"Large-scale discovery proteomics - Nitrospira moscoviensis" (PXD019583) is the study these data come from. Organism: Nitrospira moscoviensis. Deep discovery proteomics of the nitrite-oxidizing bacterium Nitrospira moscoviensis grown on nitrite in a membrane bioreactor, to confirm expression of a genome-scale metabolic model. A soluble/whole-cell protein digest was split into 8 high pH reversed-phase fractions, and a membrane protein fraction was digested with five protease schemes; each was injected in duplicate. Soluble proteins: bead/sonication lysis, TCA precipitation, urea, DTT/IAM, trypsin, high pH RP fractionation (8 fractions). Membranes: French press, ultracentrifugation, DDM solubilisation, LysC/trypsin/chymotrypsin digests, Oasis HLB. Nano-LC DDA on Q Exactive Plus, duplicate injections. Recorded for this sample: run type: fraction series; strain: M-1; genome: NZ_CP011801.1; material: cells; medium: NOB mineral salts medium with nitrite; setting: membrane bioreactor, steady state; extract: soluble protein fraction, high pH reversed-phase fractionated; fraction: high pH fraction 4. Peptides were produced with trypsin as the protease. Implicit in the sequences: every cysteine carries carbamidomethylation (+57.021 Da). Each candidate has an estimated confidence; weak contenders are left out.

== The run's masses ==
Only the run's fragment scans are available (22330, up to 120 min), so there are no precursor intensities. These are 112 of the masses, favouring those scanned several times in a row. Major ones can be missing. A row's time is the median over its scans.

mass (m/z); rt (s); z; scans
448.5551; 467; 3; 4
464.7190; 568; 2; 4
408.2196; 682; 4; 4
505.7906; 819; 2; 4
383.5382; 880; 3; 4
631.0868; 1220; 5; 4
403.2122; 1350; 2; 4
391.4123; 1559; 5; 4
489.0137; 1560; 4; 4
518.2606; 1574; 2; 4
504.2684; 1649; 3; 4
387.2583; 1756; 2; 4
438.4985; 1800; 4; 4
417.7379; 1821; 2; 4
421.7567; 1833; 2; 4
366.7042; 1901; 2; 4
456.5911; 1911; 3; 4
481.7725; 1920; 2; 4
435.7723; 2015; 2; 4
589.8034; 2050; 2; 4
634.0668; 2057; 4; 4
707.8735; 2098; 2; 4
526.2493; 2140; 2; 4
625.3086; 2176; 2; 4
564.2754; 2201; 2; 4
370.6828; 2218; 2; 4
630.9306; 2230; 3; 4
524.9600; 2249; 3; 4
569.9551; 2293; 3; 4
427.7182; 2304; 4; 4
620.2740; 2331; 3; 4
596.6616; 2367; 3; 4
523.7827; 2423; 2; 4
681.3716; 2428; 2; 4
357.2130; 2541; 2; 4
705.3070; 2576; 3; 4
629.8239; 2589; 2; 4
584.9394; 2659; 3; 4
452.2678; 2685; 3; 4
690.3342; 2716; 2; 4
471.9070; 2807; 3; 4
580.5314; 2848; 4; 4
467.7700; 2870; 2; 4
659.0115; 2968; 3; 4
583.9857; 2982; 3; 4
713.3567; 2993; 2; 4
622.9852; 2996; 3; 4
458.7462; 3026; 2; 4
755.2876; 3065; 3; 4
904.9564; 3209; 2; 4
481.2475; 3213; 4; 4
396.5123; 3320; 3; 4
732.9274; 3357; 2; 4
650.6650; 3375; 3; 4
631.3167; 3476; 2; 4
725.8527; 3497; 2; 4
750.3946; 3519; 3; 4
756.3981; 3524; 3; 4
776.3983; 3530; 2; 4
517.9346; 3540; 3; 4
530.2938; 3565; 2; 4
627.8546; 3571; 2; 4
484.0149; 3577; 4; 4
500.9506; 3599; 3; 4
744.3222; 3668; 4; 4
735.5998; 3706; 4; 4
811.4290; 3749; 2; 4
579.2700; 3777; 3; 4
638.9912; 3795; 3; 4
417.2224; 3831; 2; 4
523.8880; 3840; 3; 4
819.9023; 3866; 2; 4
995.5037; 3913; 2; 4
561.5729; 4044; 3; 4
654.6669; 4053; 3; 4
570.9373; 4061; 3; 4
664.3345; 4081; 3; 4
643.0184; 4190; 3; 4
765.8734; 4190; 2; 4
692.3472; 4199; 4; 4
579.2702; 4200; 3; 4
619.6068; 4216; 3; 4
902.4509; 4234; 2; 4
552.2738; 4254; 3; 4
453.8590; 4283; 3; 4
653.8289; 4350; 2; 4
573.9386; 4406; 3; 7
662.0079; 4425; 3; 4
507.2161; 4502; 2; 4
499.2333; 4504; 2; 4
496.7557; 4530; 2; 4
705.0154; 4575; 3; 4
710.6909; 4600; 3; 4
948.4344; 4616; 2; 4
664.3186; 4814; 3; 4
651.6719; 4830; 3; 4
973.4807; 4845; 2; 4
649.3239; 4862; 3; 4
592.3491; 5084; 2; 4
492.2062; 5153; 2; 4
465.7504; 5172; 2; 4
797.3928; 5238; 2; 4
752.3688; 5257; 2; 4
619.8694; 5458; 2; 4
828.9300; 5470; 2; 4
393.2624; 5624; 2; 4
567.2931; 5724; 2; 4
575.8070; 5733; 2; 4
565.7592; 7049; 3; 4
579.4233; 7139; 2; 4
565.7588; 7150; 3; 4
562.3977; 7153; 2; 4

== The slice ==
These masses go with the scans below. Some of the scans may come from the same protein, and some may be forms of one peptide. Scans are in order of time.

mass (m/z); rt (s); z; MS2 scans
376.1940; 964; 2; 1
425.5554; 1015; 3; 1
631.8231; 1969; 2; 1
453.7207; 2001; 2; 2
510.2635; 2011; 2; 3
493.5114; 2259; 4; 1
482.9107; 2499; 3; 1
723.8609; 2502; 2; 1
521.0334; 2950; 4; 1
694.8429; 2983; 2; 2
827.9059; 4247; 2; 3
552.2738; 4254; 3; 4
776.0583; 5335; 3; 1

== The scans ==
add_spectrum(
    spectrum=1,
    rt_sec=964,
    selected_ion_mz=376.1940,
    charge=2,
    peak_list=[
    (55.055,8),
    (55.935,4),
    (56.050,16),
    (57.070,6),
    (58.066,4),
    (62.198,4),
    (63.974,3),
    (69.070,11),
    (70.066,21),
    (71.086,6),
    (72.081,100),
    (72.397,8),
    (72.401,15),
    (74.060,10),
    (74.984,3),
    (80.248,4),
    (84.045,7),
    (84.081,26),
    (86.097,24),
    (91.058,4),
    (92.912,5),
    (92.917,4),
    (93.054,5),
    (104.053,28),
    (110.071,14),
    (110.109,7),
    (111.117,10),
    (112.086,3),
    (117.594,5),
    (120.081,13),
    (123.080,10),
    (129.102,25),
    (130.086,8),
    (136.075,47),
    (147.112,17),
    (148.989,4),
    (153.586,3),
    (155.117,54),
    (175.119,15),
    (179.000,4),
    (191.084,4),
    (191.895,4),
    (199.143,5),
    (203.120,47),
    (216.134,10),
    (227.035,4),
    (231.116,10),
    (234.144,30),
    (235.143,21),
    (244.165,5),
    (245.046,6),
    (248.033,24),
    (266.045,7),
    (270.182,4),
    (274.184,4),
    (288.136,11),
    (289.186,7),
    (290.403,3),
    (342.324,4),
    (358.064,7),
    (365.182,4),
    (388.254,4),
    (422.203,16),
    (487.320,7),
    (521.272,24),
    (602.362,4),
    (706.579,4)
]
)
Proposed peptide: VMVGMSK - 0.99
Labelled peaks: 147.11 y1+ +K; 234.14 y2+ +S; 365.18 y3+ +M; 422.20 y4+ +G; 521.27 y5+ +V; 231.12 b2+ +VM; 129.10 y1-H2O+; 130.09 y1-NH3+; 216.13 y2-H2O+; 203.12 a2+; 288.14 int MVG; 72.08 imm V; 84.08 imm K-NH3; 104.05 imm M

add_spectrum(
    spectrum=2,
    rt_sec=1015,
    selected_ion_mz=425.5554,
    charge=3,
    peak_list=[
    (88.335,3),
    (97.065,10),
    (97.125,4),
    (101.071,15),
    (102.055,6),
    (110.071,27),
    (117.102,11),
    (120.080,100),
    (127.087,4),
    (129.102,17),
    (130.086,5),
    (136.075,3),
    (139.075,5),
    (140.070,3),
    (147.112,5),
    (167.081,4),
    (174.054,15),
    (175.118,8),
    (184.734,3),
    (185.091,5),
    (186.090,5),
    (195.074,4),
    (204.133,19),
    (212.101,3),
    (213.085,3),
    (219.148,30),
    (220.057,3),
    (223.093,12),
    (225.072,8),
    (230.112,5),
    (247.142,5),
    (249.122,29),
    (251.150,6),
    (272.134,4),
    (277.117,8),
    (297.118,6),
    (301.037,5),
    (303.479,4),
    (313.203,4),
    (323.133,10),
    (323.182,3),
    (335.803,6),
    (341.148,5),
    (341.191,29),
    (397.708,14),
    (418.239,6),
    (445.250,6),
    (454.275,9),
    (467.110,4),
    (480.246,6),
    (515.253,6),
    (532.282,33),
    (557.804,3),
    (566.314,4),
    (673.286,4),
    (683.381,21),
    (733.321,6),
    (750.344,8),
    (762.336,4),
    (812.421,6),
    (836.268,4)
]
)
Proposed peptide: none found

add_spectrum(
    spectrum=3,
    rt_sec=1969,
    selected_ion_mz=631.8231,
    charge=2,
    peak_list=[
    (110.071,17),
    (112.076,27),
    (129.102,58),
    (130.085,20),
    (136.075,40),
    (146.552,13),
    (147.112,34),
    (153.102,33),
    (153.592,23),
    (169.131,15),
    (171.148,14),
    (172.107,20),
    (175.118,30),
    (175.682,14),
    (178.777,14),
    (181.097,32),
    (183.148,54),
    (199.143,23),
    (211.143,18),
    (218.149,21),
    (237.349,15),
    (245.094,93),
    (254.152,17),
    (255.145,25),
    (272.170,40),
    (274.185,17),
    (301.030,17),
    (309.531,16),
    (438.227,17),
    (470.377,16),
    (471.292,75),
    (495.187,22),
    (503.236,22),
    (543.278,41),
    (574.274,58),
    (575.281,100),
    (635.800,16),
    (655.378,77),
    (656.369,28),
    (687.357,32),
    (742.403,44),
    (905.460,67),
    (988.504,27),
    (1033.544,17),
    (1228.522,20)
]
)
Proposed peptide: IPM(+15.99)YSPSPK(+27.99)AK - 0.85
Labelled peaks: 147.11 y1+ +K; 218.15 y2+ +A; 471.29 y4+ +PK(+27.99); 655.38 y6+ +PS; 742.40 y7+ +S; 905.46 y8+ +Y; 575.28 y10++ +PM(+15.99); 211.14 b2+ +IP; 129.10 y1-H2O+; 130.09 y1-NH3+; 988.50 y9-CH4SO+; 543.28 y10-CH4SO++; 503.24 b4-H2O+; 183.15 a2+; 495.19 int PM(+15.99)YS; 136.08 imm Y

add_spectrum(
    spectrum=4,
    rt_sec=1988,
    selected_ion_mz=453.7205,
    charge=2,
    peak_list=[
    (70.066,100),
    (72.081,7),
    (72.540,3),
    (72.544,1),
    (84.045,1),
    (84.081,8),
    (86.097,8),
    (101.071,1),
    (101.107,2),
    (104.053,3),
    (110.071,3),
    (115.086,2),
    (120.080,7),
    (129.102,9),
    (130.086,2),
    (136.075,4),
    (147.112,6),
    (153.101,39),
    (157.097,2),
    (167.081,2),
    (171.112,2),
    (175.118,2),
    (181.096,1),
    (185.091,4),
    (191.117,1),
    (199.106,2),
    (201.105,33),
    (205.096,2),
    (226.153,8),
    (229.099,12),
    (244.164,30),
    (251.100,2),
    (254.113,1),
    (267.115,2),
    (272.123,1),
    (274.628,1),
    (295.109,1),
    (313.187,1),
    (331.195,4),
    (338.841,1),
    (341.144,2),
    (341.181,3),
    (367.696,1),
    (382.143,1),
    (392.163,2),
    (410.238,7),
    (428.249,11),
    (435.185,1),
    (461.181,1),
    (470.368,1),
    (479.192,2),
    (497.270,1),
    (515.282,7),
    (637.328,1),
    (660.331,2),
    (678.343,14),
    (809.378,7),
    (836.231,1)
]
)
Proposed peptide: PMYSPSPK - 0.99
Labelled peaks: 147.11 y1+ +K; 244.16 y2+ +P; 331.20 y3+ +S; 428.25 y4+ +P; 515.28 y5+ +S; 678.34 y6+ +Y; 809.38 y7+ +M; 229.10 b2+ +PM; 392.16 b3+ +Y; 479.19 b4+ +S; 129.10 y1-H2O+; 130.09 y1-NH3+; 226.15 y2-H2O+; 313.19 y3-H2O+; 410.24 y4-H2O+; 497.27 y5-H2O+; 660.33 y6-H2O+; 461.18 b4-H2O+; 201.11 a2+; 157.10 int SP-CO; 167.08 int SP-H2O; 185.09 int SP; 251.10 int YS; 254.11 int SPS-H2O; 267.12 int MY-CO; 272.12 int SPS; 295.11 int MY; 382.14 int MYS; 435.19 int YSPS; 70.07 imm P; 84.08 imm K-NH3; 101.11 imm K; 104.05 imm M; 136.08 imm Y

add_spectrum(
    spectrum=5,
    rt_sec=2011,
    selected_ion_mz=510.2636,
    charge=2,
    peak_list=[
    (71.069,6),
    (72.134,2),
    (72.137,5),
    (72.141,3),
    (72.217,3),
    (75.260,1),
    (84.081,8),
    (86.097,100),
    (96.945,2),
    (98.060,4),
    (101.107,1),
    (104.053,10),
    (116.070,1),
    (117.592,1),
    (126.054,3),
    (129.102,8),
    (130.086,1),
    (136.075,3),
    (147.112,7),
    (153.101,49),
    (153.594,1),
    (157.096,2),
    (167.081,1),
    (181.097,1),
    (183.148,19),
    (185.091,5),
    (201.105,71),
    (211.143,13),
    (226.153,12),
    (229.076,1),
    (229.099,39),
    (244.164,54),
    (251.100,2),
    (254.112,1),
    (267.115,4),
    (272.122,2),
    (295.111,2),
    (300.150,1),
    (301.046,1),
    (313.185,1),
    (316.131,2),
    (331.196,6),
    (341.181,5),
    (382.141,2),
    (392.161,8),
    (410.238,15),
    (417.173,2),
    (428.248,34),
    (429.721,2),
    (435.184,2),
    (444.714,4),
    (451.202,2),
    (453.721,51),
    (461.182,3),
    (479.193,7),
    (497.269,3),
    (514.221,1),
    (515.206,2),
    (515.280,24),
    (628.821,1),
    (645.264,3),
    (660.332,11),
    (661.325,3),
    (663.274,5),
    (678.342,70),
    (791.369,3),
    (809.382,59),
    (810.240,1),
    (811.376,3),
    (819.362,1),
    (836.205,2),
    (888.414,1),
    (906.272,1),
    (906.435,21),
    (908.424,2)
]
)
Relative to scan 4, this peptide measures about 113.09 Da heavier. Shared peaks include that scan's y1+, y2+, y3+, y4+, y5+, y6+ and y7+.
Proposed peptide: IPMYSPSPK - 0.99
Labelled peaks: 147.11 y1+ +K; 244.16 y2+ +P; 331.20 y3+ +S; 428.25 y4+ +P; 515.28 y5+ +S; 678.34 y6+ +Y; 809.38 y7+ +M; 906.44 y8+ +P; 453.72 y8++; 211.14 b2+ +IP; 129.10 y1-H2O+; 130.09 y1-NH3+; 226.15 y2-H2O+; 313.19 y3-H2O+; 410.24 y4-H2O+; 497.27 y5-H2O+; 660.33 y6-H2O+; 791.37 y7-H2O+; 444.71 y8-H2O++; 183.15 a2+; 157.10 int SP-CO; 167.08 int SP-H2O; 185.09 int SP; 201.11 int PM-CO; 229.10 int PM; 251.10 int YS; 254.11 int SPS-H2O; 267.12 int MY-CO; 272.12 int SPS; 295.11 int MY; 382.14 int MYS; 392.16 int PMY; 435.18 int YSPS; 479.19 int PMYS; 663.27 int PMYSPS; 84.08 imm K-NH3; 86.10 imm L/I; 101.11 imm K; 104.05 imm M; 136.08 imm Y

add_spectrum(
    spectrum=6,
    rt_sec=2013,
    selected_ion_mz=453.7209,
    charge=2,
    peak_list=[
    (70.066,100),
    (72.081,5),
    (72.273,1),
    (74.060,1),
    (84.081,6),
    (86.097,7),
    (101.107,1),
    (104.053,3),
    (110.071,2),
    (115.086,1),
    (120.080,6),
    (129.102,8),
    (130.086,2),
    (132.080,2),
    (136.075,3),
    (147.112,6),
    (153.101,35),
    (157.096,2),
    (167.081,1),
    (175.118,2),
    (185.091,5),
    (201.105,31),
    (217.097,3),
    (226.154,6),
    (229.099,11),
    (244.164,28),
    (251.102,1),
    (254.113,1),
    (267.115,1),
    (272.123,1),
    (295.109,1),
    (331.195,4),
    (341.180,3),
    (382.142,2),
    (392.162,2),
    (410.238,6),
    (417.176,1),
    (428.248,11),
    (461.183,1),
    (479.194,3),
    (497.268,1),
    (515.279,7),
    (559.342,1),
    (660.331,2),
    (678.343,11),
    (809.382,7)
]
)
The same precursor as scan 4 and at about the same time. Shared peaks include scan 4's b4+, y1+, y2+, y3+, y4+, y5+, y6+ and y7+.
Proposed peptide: PMYSPSPK - 0.99
Labelled peaks: 147.11 y1+ +K; 244.16 y2+ +P; 331.20 y3+ +S; 428.25 y4+ +P; 515.28 y5+ +S; 678.34 y6+ +Y; 809.38 y7+ +M; 229.10 b2+ +PM; 392.16 b3+ +Y; 479.19 b4+ +S; 129.10 y1-H2O+; 130.09 y1-NH3+; 226.15 y2-H2O+; 410.24 y4-H2O+; 497.27 y5-H2O+; 660.33 y6-H2O+; 461.18 b4-H2O+; 201.11 a2+; 157.10 int SP-CO; 167.08 int SP-H2O; 185.09 int SP; 251.10 int YS; 254.11 int SPS-H2O; 267.12 int MY-CO; 272.12 int SPS; 295.11 int MY; 382.14 int MYS; 70.07 imm P; 84.08 imm K-NH3; 101.11 imm K; 104.05 imm M; 136.08 imm Y

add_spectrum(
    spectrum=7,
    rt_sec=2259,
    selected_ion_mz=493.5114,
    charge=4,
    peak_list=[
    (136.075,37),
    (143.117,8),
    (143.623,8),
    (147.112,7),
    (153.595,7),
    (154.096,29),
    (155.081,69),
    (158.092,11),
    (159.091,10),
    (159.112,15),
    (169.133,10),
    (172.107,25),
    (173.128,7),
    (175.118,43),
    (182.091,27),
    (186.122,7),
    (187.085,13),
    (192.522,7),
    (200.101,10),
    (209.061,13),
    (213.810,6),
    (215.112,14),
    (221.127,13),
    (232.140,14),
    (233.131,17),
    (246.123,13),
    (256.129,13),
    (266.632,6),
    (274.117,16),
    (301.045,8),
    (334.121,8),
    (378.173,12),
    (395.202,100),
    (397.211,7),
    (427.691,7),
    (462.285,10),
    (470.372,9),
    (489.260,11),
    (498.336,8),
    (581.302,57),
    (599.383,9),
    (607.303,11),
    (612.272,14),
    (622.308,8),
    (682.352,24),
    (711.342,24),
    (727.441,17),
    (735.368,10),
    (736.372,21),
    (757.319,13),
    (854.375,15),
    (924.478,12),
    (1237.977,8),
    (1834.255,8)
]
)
Proposed peptide: QAPGTVEHKVEITSVYGR - 0.90
Labelled peaks: 175.12 y1+ +R; 232.14 y2+ +G; 395.20 y3+ +Y; 581.30 y5+ +SV; 682.35 y6+ +T; 924.48 y8+ +EI; 200.10 b2+ +QA; 158.09 y1-NH3+; 215.11 y2-NH3+; 378.17 y3-NH3+; 182.09 b2-H2O+; 172.11 a2+; 155.08 int PG; 256.13 int PGT; 136.08 imm Y

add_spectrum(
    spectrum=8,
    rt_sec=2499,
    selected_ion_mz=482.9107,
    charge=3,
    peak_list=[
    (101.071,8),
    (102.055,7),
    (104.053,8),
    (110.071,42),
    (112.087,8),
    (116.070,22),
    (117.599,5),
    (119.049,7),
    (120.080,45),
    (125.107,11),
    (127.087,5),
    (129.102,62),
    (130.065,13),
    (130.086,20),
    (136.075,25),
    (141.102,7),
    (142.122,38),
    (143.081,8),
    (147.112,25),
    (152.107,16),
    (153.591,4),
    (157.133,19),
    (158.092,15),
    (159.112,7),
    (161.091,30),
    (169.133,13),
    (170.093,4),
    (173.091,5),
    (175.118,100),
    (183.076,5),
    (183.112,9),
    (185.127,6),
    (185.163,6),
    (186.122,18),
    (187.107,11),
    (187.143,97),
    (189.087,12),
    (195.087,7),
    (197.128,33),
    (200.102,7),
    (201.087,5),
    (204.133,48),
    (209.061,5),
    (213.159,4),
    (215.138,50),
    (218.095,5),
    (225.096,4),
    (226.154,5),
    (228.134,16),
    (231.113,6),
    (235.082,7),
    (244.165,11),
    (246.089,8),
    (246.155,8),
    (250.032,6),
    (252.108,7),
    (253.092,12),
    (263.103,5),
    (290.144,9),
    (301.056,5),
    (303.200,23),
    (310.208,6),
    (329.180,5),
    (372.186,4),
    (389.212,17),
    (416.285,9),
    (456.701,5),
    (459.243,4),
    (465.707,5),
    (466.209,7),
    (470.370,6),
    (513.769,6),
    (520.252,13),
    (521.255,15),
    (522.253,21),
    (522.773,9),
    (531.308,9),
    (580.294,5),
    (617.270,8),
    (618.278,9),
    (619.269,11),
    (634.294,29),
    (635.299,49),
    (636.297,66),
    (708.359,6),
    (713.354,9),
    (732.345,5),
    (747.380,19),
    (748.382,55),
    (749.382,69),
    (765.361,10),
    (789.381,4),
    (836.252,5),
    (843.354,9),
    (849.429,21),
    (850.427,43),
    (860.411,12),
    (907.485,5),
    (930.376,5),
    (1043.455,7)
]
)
Proposed peptide: TSVDHGTAFDIVGK - 0.99
Labelled peaks: 147.11 y1+ +K; 204.13 y2+ +G; 303.20 y3+ +V; 152.11 y3++; 416.29 y4+ +I; 531.31 y5+ +D; 907.49 y9+; 522.77 y10++ +H; 580.29 y11++ +D; 189.09 b2+ +TS; 129.10 y1-H2O+; 130.09 y1-NH3+; 186.12 y2-H2O+; 187.11 y2-NH3+; 513.77 y10-H2O++; 161.09 a2+; 110.07 imm H; 120.08 imm F

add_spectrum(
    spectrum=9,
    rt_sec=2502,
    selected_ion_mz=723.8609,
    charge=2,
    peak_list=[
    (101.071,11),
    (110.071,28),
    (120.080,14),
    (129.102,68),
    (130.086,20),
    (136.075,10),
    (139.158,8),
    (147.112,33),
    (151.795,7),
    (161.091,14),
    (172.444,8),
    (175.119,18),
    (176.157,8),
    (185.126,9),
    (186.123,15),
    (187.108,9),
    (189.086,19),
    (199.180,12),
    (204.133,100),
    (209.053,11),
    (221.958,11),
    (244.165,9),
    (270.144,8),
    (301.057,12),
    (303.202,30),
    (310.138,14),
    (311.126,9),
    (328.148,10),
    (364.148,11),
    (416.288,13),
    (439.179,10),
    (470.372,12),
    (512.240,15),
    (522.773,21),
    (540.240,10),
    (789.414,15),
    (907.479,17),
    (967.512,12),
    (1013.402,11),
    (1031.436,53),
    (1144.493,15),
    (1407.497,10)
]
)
Same neutral mass as scan 8, at another charge and at about the same time. Recurring here: that scan's b2+, y1+, y2+, y3+, y4+, y9+ and y10++.
Proposed peptide: TSVDHGTAFDIVGK - 0.99
Labelled peaks: 147.11 y1+ +K; 204.13 y2+ +G; 303.20 y3+ +V; 416.29 y4+ +I; 907.48 y9+; 522.77 y10++ +H; 189.09 b2+ +TS; 540.24 b5+ +VDH; 1031.44 b10+; 129.10 y1-H2O+; 130.09 y1-NH3+; 186.12 y2-H2O+; 187.11 y2-NH3+; 270.14 b3-H2O+; 161.09 a2+; 110.07 imm H; 120.08 imm F

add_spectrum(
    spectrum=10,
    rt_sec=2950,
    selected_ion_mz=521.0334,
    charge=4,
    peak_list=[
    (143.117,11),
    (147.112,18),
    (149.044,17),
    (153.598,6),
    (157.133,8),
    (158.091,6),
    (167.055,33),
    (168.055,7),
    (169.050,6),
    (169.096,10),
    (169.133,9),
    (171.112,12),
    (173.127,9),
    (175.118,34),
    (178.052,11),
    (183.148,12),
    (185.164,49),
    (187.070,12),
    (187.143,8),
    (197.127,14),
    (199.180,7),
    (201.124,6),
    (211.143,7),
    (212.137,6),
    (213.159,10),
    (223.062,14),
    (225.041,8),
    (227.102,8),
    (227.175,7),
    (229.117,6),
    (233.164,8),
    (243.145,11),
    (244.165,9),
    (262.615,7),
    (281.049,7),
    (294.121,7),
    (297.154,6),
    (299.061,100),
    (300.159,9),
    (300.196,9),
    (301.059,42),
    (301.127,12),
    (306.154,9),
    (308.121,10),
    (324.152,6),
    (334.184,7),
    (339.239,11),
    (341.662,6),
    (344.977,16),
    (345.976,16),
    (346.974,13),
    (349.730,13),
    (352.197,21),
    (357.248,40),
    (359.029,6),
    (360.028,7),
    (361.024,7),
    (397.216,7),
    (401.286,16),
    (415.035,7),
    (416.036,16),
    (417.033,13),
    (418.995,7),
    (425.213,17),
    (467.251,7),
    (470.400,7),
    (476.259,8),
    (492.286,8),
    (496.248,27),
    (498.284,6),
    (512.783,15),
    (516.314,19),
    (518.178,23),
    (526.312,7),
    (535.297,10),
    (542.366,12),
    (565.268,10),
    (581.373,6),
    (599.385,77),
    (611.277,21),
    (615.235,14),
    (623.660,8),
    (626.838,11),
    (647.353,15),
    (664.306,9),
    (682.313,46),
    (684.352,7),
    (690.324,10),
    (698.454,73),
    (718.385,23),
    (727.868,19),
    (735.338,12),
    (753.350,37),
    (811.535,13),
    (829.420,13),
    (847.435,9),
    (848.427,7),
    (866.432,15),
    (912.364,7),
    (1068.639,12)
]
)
Proposed peptide: VLGEVKSDLDHELSVQRR via the M+1 peak - 0.90
Labelled peaks: 175.12 y1+ +R; 512.78 y8++; 626.84 y10++ +LD; 684.35 y11++ +D; 727.87 y12++ +S; 213.16 b2+ +VL; 498.28 b5+ +GEV; 158.09 y1-NH3+; 185.16 a2+

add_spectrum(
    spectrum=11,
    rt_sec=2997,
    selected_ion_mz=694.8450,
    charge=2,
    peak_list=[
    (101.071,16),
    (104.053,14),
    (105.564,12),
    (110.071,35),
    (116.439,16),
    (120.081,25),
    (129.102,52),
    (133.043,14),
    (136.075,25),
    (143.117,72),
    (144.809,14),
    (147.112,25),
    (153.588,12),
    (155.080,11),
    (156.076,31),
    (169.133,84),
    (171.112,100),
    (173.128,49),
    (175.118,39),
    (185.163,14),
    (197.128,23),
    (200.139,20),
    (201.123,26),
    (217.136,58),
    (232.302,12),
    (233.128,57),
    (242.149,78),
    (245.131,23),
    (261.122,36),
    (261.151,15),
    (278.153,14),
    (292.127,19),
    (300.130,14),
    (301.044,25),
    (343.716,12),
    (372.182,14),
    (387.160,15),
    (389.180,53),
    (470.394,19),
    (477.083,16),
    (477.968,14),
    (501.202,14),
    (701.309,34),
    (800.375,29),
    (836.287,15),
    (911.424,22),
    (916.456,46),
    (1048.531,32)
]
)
Proposed peptide: unknown

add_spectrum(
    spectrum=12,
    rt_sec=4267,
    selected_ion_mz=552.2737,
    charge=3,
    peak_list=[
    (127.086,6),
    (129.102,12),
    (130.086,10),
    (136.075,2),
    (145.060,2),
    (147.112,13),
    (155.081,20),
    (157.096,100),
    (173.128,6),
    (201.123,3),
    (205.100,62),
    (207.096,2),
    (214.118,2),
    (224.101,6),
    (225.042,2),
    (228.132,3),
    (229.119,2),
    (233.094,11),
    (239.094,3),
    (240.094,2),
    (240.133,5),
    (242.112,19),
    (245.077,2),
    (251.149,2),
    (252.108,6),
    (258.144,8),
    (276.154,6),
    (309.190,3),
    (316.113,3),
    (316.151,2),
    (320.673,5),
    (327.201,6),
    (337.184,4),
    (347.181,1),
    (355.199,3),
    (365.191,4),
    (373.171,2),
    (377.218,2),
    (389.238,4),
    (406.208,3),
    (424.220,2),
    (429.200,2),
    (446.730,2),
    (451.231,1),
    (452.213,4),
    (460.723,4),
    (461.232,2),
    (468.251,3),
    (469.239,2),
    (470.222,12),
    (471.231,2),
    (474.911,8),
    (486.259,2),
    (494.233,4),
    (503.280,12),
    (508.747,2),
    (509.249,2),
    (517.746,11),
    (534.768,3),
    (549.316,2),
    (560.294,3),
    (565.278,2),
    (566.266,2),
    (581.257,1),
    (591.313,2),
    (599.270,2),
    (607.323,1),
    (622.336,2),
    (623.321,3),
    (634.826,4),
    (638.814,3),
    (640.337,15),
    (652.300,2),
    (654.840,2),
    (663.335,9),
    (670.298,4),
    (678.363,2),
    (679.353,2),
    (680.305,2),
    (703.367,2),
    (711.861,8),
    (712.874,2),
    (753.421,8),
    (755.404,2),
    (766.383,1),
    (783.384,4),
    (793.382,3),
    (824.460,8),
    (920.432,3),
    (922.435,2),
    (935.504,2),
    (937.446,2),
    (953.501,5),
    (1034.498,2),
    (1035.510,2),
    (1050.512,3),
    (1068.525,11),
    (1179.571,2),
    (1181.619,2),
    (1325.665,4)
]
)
Proposed peptide: TMPGSLDEALHNLEK - 0.99
Labelled peaks: 147.11 y1+ +K; 276.15 y2+ +E; 389.24 y3+ +L; 503.28 y4+ +N; 640.34 y5+ +H; 320.67 y5++; 753.42 y6+ +L; 377.22 y6++; 824.46 y7+ +A; 953.50 y8+ +E; 1068.53 y9+ +D; 534.77 y9++; 1181.62 y10+ +L; 591.31 y10++; 634.83 y11++ +S; 1325.67 y12+ +G; 663.34 y12++; 711.86 y13++ +P; 474.91 y13+++; 233.09 b2+ +TM; 129.10 y1-H2O+; 130.09 y1-NH3+; 258.14 y2-H2O+; 486.26 y4-NH3+; 468.25 y8-H2O++; 1050.51 y9-H2O+; 205.10 a2+; 224.10 int PGS-H2O; 242.11 int PGS; 316.11 int DEA; 316.15 int SLD; 355.20 int PGSL; 365.19 int LHN; 373.17 int GSLD; 429.20 int LDEA; 451.23 int EALH; 470.22 int PGSLD; 494.23 int HNLE

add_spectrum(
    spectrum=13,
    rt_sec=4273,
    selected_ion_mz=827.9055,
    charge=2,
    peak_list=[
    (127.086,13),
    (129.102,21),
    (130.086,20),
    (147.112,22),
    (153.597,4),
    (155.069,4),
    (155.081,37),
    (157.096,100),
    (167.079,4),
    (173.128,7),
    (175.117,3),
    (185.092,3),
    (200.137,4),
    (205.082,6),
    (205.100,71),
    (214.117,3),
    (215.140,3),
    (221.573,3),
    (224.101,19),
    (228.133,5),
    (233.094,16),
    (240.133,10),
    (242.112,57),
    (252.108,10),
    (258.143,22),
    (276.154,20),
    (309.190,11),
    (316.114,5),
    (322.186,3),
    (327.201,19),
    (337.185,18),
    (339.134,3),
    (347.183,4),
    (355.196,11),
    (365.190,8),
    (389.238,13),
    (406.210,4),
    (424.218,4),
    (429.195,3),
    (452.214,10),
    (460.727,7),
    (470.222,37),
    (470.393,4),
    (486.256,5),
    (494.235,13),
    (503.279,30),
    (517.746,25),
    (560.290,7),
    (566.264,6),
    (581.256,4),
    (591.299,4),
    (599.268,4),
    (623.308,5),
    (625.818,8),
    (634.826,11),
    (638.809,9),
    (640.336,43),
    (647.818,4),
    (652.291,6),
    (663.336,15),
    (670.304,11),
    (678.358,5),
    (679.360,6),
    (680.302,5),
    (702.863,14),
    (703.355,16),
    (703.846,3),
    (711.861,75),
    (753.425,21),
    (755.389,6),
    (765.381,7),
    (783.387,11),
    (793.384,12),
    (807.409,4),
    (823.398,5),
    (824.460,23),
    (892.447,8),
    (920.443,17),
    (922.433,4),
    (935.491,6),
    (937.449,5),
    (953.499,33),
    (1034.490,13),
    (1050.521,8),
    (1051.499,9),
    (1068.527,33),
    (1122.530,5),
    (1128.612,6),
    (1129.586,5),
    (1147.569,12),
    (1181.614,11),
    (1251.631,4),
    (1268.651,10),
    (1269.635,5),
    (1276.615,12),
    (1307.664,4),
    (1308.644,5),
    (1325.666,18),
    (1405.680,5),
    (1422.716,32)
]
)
The same neutral mass as scan 12, at another charge and at about the same time. Recurring here: that scan's y7+, y8+, y9+, y10+, y11++, y12+, y12++ and y13++.
Proposed peptide: TMPGSLDEALHNLEK - 0.99
Labelled peaks: 147.11 y1+ +K; 276.15 y2+ +E; 389.24 y3+ +L; 503.28 y4+ +N; 640.34 y5+ +H; 753.43 y6+ +L; 824.46 y7+ +A; 953.50 y8+ +E; 1068.53 y9+ +D; 1181.61 y10+ +L; 1268.65 y11+ +S; 634.83 y11++; 1325.67 y12+ +G; 663.34 y12++; 1422.72 y13+ +P; 711.86 y13++; 233.09 b2+ +TM; 129.10 y1-H2O+; 130.09 y1-NH3+; 258.14 y2-H2O+; 486.26 y4-NH3+; 623.31 y5-NH3+; 935.49 y8-H2O+; 1050.52 y9-H2O+; 1051.50 y9-NH3+; 625.82 y11-H2O++; 1307.66 y12-H2O+; 1308.64 y12-NH3+; 1405.68 y13-NH3+; 702.86 y13-H2O++; 703.36 y13-NH3++; 205.10 a2+; 127.09 int PG-CO; 155.08 int PG; 200.14 int NL-CO; 224.10 int PGS-H2O; 228.13 int NL; 242.11 int PGS; 252.11 int HN; 316.11 int DEA; 322.19 int ALH; 355.20 int PGSL; 365.19 int LHN; 429.20 int LDEA; 470.22 int PGSLD; 494.24 int HNLE; 599.27 int PGSLDE

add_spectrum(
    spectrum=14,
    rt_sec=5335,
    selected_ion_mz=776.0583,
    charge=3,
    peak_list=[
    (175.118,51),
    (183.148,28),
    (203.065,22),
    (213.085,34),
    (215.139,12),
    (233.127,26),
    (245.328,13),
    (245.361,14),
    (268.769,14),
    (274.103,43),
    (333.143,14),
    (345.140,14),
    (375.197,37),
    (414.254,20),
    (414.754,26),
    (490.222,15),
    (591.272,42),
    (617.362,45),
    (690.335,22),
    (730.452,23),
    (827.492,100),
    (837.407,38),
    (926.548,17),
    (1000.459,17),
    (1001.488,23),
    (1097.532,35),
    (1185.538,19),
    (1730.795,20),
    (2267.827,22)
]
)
Proposed peptide: SDAAYGEYKDIADVPITLIDR via the M+1 peak - 0.90
Labelled peaks: 175.12 y1+ +R; 617.36 y5+; 730.45 y6+ +I; 827.49 y7+ +P; 414.25 y7++; 203.07 b2+ +SD; 274.10 b3+ +A; 345.14 b4+ +A; 414.75 y7++ M+1

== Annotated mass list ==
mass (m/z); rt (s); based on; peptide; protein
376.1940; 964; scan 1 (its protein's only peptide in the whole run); VMVGMSK; Uncharacterized protein (A0A0K2GD43) (rests on one peptide)
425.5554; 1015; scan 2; unlabelled; -
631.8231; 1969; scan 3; IPM(+15.99)YSPSPK(+27.99)AK; glnA
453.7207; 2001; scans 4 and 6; PMYSPSPK; glnA
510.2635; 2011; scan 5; IPMYSPSPK; glnA
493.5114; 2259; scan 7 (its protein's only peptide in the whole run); QAPGTVEHKVEITSVYGR; ppa (rests on one peptide)
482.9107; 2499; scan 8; TSVDHGTAFDIVGK; pdxA
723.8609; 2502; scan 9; TSVDHGTAFDIVGK; pdxA
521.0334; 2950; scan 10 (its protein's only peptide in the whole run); VLGEVKSDLDHELSVQRR via the M+1 peak; Uncharacterized protein (A0A0K2G6U1) (rests on one peptide)
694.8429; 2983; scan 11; unlabelled; -
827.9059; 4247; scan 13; TMPGSLDEALHNLEK; glnA
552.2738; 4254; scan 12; TMPGSLDEALHNLEK; glnA
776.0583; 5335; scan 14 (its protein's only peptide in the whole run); SDAAYGEYKDIADVPITLIDR via the M+1 peak; ppa (rests on one peptide)

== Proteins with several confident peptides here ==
- Scans 3, 4, 5, 6, 12 and 13: 4 peptides of Glutamine synthetase (glnA, A0A0K2G9R8). These scans cover residues 344-354 and 409-423 of its 469 residues.
- Scans 7 and 14: 2 peptides of inorganic diphosphatase (ppa, A0A0K2GBL8). These scans cover residues 149-169 and 179-196 of its 228 residues.